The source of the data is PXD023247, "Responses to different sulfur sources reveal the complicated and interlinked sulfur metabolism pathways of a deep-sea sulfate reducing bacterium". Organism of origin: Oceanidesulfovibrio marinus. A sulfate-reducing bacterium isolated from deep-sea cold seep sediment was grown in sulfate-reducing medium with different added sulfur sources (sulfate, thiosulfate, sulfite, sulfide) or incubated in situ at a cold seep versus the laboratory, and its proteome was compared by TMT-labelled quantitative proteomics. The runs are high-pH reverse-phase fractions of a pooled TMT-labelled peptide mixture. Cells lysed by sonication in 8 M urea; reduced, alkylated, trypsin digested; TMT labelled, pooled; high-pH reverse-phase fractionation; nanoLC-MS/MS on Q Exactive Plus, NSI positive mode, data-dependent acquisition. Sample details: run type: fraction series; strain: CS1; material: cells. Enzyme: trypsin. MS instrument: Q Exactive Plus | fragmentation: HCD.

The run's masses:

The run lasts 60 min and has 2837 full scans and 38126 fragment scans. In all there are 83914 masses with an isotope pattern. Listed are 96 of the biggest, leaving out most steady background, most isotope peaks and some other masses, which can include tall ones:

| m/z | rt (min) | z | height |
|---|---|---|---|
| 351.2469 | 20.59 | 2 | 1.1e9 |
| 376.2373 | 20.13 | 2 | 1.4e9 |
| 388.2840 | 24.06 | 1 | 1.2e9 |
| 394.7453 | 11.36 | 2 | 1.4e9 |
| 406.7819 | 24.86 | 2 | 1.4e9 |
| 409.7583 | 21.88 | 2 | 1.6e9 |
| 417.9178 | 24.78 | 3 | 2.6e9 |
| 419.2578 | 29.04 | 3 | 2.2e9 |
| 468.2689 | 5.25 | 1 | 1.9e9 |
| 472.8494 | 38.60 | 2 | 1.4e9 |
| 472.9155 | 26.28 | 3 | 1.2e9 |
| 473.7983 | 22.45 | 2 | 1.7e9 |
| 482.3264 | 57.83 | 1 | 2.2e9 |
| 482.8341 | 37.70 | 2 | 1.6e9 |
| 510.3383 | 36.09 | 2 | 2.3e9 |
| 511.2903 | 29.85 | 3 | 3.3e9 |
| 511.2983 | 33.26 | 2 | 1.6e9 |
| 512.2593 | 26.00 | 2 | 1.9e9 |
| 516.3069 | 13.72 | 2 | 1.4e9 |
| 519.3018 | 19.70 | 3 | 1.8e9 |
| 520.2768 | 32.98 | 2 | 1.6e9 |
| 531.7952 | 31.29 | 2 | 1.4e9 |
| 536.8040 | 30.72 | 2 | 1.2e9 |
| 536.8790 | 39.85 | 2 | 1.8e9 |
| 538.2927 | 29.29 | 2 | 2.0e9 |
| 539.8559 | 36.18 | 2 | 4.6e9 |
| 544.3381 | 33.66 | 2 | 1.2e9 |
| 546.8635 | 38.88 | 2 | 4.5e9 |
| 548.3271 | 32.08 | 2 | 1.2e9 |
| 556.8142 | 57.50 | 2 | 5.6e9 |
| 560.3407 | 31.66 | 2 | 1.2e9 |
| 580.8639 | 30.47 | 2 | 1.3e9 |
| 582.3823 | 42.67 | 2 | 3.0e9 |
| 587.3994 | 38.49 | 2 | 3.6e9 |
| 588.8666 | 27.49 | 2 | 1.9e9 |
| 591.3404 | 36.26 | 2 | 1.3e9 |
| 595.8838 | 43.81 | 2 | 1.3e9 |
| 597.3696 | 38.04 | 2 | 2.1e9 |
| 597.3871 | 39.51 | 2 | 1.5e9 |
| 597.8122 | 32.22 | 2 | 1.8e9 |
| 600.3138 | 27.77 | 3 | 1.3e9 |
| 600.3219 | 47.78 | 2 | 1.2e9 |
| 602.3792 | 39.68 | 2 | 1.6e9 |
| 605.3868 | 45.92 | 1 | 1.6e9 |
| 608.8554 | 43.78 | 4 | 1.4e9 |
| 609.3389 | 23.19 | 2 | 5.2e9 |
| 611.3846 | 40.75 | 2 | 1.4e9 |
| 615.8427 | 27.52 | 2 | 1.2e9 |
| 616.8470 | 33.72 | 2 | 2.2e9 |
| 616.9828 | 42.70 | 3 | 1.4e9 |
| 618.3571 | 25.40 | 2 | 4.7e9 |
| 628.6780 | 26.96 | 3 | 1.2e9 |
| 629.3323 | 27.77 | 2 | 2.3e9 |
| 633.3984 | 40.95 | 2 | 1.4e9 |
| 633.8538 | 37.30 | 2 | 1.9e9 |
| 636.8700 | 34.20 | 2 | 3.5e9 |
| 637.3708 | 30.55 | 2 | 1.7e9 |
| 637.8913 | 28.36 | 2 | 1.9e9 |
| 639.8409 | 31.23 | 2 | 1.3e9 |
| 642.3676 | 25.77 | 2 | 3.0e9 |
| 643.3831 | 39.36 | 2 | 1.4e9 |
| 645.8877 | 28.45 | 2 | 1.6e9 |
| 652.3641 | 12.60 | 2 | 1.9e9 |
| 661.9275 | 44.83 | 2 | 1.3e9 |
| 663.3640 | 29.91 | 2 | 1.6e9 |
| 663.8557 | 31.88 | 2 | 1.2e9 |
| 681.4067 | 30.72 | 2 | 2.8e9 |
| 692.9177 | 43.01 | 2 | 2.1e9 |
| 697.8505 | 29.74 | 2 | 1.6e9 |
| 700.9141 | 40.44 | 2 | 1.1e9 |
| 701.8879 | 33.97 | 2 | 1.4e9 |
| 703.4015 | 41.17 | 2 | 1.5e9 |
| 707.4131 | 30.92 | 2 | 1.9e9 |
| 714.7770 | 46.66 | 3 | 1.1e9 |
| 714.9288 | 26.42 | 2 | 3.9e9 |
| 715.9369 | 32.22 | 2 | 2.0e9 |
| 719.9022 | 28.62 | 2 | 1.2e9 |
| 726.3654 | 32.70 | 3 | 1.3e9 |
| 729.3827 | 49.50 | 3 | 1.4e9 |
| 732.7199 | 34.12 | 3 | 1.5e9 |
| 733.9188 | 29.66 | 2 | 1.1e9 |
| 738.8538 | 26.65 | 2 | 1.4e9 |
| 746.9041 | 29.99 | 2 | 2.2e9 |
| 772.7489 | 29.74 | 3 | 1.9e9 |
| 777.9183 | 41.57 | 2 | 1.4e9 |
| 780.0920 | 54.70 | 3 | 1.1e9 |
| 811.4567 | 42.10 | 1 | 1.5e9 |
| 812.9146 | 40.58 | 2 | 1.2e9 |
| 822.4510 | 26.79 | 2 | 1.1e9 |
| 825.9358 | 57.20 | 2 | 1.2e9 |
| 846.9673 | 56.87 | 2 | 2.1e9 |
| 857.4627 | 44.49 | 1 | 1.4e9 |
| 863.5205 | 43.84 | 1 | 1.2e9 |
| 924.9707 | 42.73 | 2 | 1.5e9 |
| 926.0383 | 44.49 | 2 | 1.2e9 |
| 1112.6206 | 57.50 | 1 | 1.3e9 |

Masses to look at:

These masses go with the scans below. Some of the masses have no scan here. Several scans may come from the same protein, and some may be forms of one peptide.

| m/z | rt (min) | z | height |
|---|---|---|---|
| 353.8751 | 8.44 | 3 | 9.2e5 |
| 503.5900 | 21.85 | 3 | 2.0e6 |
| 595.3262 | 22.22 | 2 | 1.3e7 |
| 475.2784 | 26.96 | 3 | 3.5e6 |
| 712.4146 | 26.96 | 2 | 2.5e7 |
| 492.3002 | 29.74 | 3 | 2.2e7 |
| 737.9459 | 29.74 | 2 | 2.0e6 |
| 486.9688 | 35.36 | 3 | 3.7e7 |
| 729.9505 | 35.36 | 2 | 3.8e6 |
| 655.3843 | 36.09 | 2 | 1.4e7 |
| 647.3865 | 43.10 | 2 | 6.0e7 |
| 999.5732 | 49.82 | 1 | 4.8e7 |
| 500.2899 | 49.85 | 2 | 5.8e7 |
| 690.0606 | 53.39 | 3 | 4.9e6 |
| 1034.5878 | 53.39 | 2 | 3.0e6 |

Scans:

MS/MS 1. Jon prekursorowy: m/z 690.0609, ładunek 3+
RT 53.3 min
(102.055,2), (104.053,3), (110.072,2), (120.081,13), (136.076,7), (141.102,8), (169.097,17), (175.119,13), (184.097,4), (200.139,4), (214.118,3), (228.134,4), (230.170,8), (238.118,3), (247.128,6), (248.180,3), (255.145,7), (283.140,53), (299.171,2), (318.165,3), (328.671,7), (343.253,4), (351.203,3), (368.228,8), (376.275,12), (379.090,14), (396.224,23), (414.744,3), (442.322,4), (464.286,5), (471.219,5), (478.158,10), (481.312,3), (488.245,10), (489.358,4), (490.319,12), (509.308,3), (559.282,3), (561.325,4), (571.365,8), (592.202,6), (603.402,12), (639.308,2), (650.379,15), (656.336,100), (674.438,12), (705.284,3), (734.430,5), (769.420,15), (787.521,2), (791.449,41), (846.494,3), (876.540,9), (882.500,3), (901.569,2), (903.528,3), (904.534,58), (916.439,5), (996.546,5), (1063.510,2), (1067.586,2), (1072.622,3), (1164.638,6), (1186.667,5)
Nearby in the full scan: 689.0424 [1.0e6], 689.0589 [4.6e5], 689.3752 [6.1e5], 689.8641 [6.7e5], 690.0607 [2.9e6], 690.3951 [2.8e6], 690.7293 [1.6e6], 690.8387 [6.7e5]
Assignment: [+229.1629]-LVEYGIPANLLPAPSER
Posterior probability: 0.99
Other candidates: none close
Source protein: Helix-turn-helix transcriptional regulator (DQK91_01650, A0A6P1ZL33)
Peak assignments: 102.055: immonium E, 136.076: immonium Y, 141.102: internal PA-28, 169.097: internal PA, 175.119: y1, 200.139: internal NL-28, 228.134: internal NL, 230.170: whole tag, 283.140: internal PAN, 299.171: internal ANL, 328.671: y6^2+, 343.253: b1, 396.224: internal IPAN, 442.322: b2, 471.219: y4-17, 488.245: y4, 509.308: internal PANLL, 559.282: y5, 571.365: b3, 639.308: y6-17, 656.336: y6, 734.430: b4, 769.420: y7, 791.449: b5, 876.540: a6, 882.500: y8, 904.534: b6, 996.546: y9, 1067.586: y10, 1072.622: b8, 1164.638: y11, 1186.667: b9

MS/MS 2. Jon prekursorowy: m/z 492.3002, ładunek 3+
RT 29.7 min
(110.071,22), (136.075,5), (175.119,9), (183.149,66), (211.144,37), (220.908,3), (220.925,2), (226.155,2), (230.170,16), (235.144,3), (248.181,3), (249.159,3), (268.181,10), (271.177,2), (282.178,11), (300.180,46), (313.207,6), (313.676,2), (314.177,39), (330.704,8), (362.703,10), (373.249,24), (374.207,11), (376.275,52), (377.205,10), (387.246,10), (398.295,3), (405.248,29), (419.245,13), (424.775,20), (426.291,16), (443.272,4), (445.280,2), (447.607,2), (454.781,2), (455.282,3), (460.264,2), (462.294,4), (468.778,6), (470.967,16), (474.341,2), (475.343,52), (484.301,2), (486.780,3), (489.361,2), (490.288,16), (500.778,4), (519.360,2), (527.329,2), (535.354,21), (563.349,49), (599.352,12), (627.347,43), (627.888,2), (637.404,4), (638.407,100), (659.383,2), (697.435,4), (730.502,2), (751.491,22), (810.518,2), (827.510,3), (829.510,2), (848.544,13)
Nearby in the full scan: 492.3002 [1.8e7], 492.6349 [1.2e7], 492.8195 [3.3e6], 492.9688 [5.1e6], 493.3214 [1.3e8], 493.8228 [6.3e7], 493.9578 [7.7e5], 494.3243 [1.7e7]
Assignment: [+229.1629]-M[+15.9949]LHPLYVK[+229.1629]
Posterior probability: 0.99
Other candidates: none close
Source protein: Cytoplasmic protein (E8L03_02005, A0ABX6NDE2)
Peak assignments: 110.071: immonium H, 136.075: immonium Y, 183.149: internal PL-28, 211.144: internal PL, 230.170: whole tag, 314.177: b3^2+, 362.703: b4^2+, 374.207: internal PLY, 376.275: y1, 377.205: b1, 419.245: b5^2+, 424.775: y5^2+, 426.291: b2-64, 462.294: a2, 470.967: precursor-64^3+, 475.343: y2, 490.288: b2, 500.778: b6^2+, 563.349: b3-64, 599.352: a3, 627.347: b3, 638.407: y3, 751.491: y4, 848.544: y5

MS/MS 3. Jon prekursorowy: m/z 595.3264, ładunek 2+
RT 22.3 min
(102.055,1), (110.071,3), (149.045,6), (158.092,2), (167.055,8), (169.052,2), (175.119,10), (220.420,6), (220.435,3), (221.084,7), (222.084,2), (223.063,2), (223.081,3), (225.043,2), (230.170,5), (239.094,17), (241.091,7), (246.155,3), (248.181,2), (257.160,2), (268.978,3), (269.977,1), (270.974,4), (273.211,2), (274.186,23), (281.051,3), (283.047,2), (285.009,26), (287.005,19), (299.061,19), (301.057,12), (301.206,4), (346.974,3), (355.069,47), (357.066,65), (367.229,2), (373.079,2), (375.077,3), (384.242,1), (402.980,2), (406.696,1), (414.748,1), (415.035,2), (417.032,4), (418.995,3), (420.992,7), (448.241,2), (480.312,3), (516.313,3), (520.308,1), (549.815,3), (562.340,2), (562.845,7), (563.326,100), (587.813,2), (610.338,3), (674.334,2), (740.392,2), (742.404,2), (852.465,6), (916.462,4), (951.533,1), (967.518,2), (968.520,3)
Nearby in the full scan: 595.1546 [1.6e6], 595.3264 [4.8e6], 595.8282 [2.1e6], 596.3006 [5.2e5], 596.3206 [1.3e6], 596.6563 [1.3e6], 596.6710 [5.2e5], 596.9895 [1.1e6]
Assignment: [+229.1629]-AM[+15.9949]PEIEVR
Posterior probability: 0.90
Other candidates: none close
Source protein: AMP-binding protein (E8L03_16670, A0ABX6NLF6)
Peak assignments: 102.055: immonium E, 158.092: y1-17, 175.119: y1, 230.170: whole tag, 257.160: y2-17, 273.211: a1, 274.186: y2, 301.206: b1, 384.242: b2-64, 448.241: b2, 516.313: y4, 563.326: precursor-64^2+, 610.338: b4-64, 674.334: b4, 742.404: y6, 852.465: b6-64, 916.462: b6, 951.533: b7-64

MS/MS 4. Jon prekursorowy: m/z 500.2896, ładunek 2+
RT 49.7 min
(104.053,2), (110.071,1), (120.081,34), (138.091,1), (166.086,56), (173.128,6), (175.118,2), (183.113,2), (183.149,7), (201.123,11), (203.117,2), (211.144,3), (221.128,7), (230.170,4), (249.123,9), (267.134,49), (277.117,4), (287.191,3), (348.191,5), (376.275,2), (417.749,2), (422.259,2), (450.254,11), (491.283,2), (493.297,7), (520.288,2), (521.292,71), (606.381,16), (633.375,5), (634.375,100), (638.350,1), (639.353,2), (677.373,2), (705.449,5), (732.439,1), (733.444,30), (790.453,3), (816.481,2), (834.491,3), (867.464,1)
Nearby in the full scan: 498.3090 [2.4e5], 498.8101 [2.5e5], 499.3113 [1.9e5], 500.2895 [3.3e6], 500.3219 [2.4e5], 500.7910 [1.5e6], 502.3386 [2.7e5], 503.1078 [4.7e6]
Assignment: [+229.1629]-GYAIVTF
Posterior probability: 0.85
Other candidates: none close
Source protein: Cytoplasmic protein (E8L03_02005, A0ABX6NDE2)
Peak assignments: 120.081: immonium F, 166.086: y1, 173.128: internal VT-28, 183.113: internal VT-18, 201.123: internal VT, 230.170: whole tag, 249.123: y2-18, 267.134: y2, 287.191: b1, 348.191: y3-18, 422.259: a2, 450.254: b2, 491.283: precursor-18^2+, 493.297: a3, 521.292: b3, 606.381: a4, 634.375: b4, 705.449: a5, 733.444: b5, 816.481: b6-18, 834.491: b6

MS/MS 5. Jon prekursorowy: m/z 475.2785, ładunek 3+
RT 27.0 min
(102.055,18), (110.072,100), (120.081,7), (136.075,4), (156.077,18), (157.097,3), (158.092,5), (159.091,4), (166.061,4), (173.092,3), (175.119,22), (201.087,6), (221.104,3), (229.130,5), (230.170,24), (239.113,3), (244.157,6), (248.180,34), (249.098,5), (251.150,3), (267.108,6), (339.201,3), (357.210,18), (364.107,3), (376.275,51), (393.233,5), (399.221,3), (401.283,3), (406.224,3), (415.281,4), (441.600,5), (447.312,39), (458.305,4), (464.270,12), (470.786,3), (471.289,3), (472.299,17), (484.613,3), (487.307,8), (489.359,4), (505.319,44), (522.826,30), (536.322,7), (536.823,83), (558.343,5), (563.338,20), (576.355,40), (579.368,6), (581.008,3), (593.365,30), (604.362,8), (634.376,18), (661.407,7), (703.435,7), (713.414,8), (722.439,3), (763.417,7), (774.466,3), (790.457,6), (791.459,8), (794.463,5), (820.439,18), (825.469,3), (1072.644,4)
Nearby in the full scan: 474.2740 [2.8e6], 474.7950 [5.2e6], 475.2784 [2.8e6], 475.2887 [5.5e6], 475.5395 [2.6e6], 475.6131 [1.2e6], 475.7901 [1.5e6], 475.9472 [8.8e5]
Assignment: [+229.1629]-YAVAEGVEK[+229.1629]
Posterior probability: 0.99
Other candidates: none close
Source protein: Tol-pal system protein YbgF (ygbF, A0A6P1ZHW9)
Peak assignments: 102.055: immonium E, 136.075: immonium Y, 230.170: whole tag, 244.157: y2-18^2+, 376.275: y1, 393.233: b1, 464.270: b2, 487.307: y2-18, 505.319: y2, 563.338: b3, 634.376: b4, 661.407: y4, 763.417: b5, 790.457: y5, 820.439: b6

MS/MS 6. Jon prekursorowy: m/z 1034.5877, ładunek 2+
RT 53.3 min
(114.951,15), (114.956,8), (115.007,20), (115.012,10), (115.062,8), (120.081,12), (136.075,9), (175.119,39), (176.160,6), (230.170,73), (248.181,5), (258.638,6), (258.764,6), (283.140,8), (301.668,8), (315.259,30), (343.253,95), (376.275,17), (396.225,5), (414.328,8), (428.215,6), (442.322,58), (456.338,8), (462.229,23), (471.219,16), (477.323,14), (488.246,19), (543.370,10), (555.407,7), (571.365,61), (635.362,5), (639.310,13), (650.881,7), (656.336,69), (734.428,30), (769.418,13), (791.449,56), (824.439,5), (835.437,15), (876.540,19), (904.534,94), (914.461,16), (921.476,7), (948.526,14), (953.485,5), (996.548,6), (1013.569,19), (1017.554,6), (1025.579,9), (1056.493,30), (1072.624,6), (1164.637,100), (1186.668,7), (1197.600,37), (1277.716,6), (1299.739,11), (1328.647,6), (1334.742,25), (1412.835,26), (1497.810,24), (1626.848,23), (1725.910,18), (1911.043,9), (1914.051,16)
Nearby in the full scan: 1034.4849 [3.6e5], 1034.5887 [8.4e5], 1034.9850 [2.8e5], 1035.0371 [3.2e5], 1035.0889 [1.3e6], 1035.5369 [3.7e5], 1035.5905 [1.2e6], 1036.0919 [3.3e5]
The same neutral mass as scan 1, at another charge and at about the same time. Shared peaks include scan 1's b8, b9, y1, y4, y6, y7, y9 and y11.
Assignment: [+229.1629]-LVEYGIPANLLPAPSER
Posterior probability: 0.99
Other candidates: none close
Source protein: Helix-turn-helix transcriptional regulator (DQK91_01650, A0A6P1ZL33)
Peak assignments: 136.075: immonium Y, 175.119: y1, 230.170: whole tag, 283.140: internal PAN, 315.259: a1, 343.253: b1, 396.225: internal IPAN, 414.328: a2, 442.322: b2, 471.219: y4-17, 488.246: y4, 543.370: a3, 571.365: b3, 639.310: y6-17, 656.336: y6, 734.428: b4, 769.418: y7, 791.449: b5, 876.540: a6, 904.534: b6, 996.548: y9, 1025.579: precursor-18^2+, 1072.624: b8, 1164.637: y11, 1186.668: b9, 1277.716: y12, 1299.739: b10, 1334.742: y13, 1412.835: b11, 1497.810: y14, 1626.848: y15, 1725.910: y16

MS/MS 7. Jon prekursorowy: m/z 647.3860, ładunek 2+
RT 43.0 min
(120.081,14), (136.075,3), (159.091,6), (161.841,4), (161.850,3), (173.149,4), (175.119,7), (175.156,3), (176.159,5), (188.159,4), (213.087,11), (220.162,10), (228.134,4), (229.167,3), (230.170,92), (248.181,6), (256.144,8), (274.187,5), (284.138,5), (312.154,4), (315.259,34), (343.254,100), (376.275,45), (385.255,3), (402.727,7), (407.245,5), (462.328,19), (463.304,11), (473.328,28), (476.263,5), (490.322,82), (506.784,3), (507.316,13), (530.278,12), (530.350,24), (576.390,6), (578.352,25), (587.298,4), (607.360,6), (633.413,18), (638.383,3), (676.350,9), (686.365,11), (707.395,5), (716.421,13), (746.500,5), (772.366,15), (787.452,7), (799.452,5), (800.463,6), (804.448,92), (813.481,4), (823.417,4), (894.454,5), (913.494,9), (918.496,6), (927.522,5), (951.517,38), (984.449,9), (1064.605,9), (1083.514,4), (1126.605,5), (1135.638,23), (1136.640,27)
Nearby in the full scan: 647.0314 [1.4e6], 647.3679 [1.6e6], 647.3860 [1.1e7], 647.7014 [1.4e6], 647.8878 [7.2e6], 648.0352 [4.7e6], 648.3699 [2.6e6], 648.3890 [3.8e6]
Assignment: [+229.1629]-LFPEAMK[+229.1629]
Posterior probability: 0.99
Other candidates: none close
Source protein: AMP-binding protein (E8L03_16670, A0ABX6NLF6)
Peak assignments: 120.081: immonium F, 230.170: whole tag, 315.259: a1, 343.254: b1, 376.275: y1, 402.727: y5^2+, 462.328: a2, 476.263: y6^2+, 490.322: b2, 507.316: y2, 578.352: y3, 638.383: precursor-18^2+, 707.395: y4, 716.421: b4, 787.452: b5, 804.448: y5, 918.496: b6, 951.517: y6
Probably mixed in: [+229.1629]-ESPNDPDVLIGISK[+229.1629] (3+), giving 463.304: y2, 576.390: y3, 633.413: y4, 746.500: y5, 772.366: b5, 984.449: b7, 1083.514: b8

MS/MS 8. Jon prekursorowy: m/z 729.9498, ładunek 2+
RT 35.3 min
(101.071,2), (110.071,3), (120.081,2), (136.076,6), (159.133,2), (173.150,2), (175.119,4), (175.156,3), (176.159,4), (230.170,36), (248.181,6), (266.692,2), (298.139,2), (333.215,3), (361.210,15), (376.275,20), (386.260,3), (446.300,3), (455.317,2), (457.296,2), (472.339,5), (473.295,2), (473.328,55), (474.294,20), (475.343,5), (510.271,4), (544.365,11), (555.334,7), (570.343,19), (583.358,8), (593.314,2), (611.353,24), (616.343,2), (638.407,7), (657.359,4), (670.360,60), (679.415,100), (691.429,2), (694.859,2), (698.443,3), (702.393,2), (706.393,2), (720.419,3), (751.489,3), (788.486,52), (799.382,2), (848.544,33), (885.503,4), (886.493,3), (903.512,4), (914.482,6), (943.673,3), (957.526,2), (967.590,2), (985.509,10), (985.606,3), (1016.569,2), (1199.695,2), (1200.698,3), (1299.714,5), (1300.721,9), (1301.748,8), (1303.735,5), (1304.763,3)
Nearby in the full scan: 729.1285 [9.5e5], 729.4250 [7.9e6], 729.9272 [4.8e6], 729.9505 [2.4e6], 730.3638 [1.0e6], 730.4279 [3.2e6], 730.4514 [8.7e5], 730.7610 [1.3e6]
Against scan 2, this peptide measures about 15.99 Da lighter. Recurring here: scan 2's y1, y2, y3, y4 and y5. Moved by the same mass: that scan's b1 to 361.210, b2 to 474.294, b3 to 611.353.
Assignment: [+229.1629]-MLHPLYVK[+229.1629]
Posterior probability: 0.99
Other candidates: none close
Source protein: Cytoplasmic protein (E8L03_02005, A0ABX6NDE2)
Peak assignments: 110.071: immonium H, 136.076: immonium Y, 230.170: whole tag, 333.215: a1, 361.210: b1, 376.275: y1, 446.300: a2, 474.294: b2, 475.343: y2, 583.358: a3, 611.353: b3, 638.407: y3, 751.489: y4, 848.544: y5, 985.606: y6

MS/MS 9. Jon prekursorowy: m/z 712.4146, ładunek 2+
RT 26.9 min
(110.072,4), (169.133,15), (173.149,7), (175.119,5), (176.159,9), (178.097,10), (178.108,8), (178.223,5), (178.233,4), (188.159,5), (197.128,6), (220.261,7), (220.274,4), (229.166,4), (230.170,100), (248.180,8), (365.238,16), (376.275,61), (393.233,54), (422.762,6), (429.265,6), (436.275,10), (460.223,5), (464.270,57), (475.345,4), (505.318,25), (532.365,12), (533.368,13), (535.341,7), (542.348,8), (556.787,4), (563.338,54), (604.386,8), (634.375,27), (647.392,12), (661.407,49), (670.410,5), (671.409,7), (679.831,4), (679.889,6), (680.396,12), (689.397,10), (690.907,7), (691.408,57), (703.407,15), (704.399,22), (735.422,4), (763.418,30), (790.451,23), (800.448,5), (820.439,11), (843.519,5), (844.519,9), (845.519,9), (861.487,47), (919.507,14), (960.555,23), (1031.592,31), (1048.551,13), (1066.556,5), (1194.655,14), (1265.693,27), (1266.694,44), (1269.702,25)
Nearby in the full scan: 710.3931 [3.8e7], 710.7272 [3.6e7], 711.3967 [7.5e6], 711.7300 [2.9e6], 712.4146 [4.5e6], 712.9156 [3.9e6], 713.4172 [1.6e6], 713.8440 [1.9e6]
The same neutral mass as scan 5, at another charge and at about the same time. The peaks in common include scan 5's b3, b4, b5, b6, y1, y2, y4 and y5.
Assignment: [+229.1629]-YAVAEGVEK[+229.1629]
Posterior probability: 0.99
Other candidates: none close
Source protein: Tol-pal system protein YbgF (ygbF, A0A6P1ZHW9)
Peak assignments: 230.170: whole tag, 365.238: a1, 376.275: y1, 393.233: b1, 436.275: a2, 464.270: b2, 505.318: y2, 535.341: a3, 563.338: b3, 604.386: y3, 634.375: b4, 661.407: y4, 703.407: precursor-18^2+, 735.422: a5, 763.418: b5, 790.451: y5, 820.439: b6, 861.487: y6, 919.507: b7, 960.555: y7, 1031.592: y8, 1048.551: b8

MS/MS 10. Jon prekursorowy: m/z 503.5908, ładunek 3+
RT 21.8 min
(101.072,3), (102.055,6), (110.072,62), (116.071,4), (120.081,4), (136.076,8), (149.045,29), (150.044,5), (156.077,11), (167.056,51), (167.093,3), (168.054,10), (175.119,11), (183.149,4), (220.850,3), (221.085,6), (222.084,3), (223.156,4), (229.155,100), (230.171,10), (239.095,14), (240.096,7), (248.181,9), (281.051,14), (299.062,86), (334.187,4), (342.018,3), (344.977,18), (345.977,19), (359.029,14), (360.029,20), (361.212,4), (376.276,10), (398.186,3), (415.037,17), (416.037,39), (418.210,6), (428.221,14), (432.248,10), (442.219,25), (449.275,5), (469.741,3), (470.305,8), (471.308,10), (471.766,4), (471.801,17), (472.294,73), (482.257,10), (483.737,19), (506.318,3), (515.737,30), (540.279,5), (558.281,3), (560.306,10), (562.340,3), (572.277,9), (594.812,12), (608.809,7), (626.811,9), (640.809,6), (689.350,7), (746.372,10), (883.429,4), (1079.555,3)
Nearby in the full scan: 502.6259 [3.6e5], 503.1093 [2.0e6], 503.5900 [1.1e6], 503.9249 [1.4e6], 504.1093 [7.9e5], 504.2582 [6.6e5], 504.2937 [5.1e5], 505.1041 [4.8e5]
Assignment: [+229.1629]-MAQEGHM[+15.9949]LHPL
Posterior probability: 0.99
Other candidates: none close
Source protein: Cytoplasmic protein (E8L03_02005, A0ABX6NDE2)
Peak assignments: 101.072: immonium Q, 102.055: immonium E, 110.072: immonium H, 229.155: y2, 230.171: whole tag, 361.212: b1, 398.186: internal HM[+15.9949]L, 432.248: b2, 442.219: b6^2+, 482.257: precursor-64^3+, 515.737: b7^2+, 560.306: b3, 562.340: y5-64, 572.277: b8^2+, 640.809: b9^2+, 689.350: b4, 746.372: b5, 883.429: b6, 1079.555: b8-64

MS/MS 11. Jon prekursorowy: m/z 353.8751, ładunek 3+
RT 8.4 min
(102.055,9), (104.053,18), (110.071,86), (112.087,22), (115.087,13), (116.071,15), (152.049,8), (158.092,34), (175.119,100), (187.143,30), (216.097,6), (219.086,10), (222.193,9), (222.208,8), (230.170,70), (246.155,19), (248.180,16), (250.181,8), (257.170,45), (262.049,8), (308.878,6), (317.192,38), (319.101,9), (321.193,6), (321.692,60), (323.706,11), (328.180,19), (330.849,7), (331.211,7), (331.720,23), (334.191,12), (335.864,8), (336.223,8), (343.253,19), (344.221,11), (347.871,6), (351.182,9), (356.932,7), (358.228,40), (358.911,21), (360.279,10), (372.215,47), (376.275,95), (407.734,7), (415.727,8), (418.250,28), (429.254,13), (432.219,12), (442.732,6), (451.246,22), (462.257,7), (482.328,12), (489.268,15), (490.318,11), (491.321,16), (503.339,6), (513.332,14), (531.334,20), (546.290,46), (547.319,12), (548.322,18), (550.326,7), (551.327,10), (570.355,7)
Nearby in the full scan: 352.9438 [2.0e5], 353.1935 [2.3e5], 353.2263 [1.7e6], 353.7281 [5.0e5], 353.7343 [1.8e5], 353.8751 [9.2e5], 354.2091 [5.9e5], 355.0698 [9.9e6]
Assignment: [+229.1629]-LREDAAR
Posterior probability: 0.99
Other candidates: none close
Source protein: AMP-binding protein (E8L03_16670, A0ABX6NLF6)
Peak assignments: 102.055: immonium E, 112.087: immonium R-17, 158.092: y1-17, 175.119: y1, 230.170: whole tag, 246.155: y2, 250.181: b2^2+, 317.192: y3, 343.253: b1, 347.871: precursor-18^3+, 372.215: b4^2+, 407.734: b5^2+, 432.219: y4, 482.328: b2-17

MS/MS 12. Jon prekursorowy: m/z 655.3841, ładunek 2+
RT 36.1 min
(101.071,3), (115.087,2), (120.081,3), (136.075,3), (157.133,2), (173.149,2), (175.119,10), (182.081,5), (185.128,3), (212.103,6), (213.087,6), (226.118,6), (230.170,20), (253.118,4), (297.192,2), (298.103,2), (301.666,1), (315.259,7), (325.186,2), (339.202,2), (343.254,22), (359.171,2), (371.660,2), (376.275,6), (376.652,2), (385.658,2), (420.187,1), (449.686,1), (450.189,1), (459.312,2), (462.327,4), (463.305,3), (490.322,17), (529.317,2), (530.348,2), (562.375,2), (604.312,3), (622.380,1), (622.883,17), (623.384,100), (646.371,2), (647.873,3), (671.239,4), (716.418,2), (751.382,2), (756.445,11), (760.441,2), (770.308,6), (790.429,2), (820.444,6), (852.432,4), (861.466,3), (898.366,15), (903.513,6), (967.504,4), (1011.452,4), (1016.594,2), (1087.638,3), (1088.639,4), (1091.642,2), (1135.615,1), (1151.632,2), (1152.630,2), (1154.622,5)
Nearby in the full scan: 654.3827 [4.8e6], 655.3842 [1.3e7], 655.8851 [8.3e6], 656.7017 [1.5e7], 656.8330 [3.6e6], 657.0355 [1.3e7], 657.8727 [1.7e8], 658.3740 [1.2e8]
Relative to scan 7, this peptide measures about 16.00 Da heavier. The peaks in common include scan 7's b1, b2, b4 and y1. Shifted by that mass: that scan's y5 to 820.444, y6 to 967.504.
Assignment: [+229.1629]-LFPEAM[+15.9949]K[+229.1629]
Posterior probability: 0.98
Other candidates: none close
Source protein: AMP-binding protein (E8L03_16670, A0ABX6NLF6)
Peak assignments: 120.081: immonium F, 230.170: whole tag, 315.259: a1, 343.254: b1, 376.275: y1, 459.312: y2-64, 462.327: a2, 490.322: b2, 530.348: y3-64, 623.384: precursor-64^2+, 646.371: precursor-18^2+, 716.418: b4, 756.445: y5-64, 820.444: y5, 903.513: y6-64, 967.504: y6

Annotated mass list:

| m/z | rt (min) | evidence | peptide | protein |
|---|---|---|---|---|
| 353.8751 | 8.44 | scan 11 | [+229.1629]-LREDAAR | AMP-binding protein (A0ABX6NLF6) |
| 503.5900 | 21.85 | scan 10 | [+229.1629]-MAQEGHM[+15.9949]LHPL | Cytoplasmic protein (A0ABX6NDE2) |
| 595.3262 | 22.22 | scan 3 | [+229.1629]-AM[+15.9949]PEIEVR | AMP-binding protein (A0ABX6NLF6) |
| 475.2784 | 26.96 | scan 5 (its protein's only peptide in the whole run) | [+229.1629]-YAVAEGVEK[+229.1629] | ygbF (rests on one peptide) |
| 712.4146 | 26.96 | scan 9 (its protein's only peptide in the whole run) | [+229.1629]-YAVAEGVEK[+229.1629] | ygbF (rests on one peptide) |
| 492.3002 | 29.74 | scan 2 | [+229.1629]-M[+15.9949]LHPLYVK[+229.1629] | Cytoplasmic protein (A0ABX6NDE2) |
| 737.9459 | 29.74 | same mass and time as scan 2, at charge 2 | [+229.1629]-M[+15.9949]LHPLYVK[+229.1629] | Cytoplasmic protein (A0ABX6NDE2) |
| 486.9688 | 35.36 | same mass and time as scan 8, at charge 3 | [+229.1629]-MLHPLYVK[+229.1629] | Cytoplasmic protein (A0ABX6NDE2) |
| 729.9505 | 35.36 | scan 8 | [+229.1629]-MLHPLYVK[+229.1629] | Cytoplasmic protein (A0ABX6NDE2) |
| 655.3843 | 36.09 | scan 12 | [+229.1629]-LFPEAM[+15.9949]K[+229.1629] | AMP-binding protein (A0ABX6NLF6) |
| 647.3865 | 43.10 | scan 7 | [+229.1629]-LFPEAMK[+229.1629] | AMP-binding protein (A0ABX6NLF6) |
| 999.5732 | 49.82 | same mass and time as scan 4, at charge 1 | [+229.1629]-GYAIVTF | Cytoplasmic protein (A0ABX6NDE2) |
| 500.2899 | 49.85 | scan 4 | [+229.1629]-GYAIVTF | Cytoplasmic protein (A0ABX6NDE2) |
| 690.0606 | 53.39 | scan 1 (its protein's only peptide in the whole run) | [+229.1629]-LVEYGIPANLLPAPSER | Helix-turn-helix transcriptional regulator (A0A6P1ZL33) (rests on one peptide) |
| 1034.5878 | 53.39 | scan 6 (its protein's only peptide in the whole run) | [+229.1629]-LVEYGIPANLLPAPSER | Helix-turn-helix transcriptional regulator (A0A6P1ZL33) (rests on one peptide) |

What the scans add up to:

- Scans 2, 4, 8 and 10: 3 peptides of Cytoplasmic protein (E8L03_02005, A0ABX6NDE2). These scans cover residues 48-61 and 109-115 of its 115 residues.
- Scans 3, 7, 11 and 12: 3 peptides of AMP-binding protein (E8L03_16670, A0ABX6NLF6). These scans cover residues 368-375 and 537-550 of its 550 residues.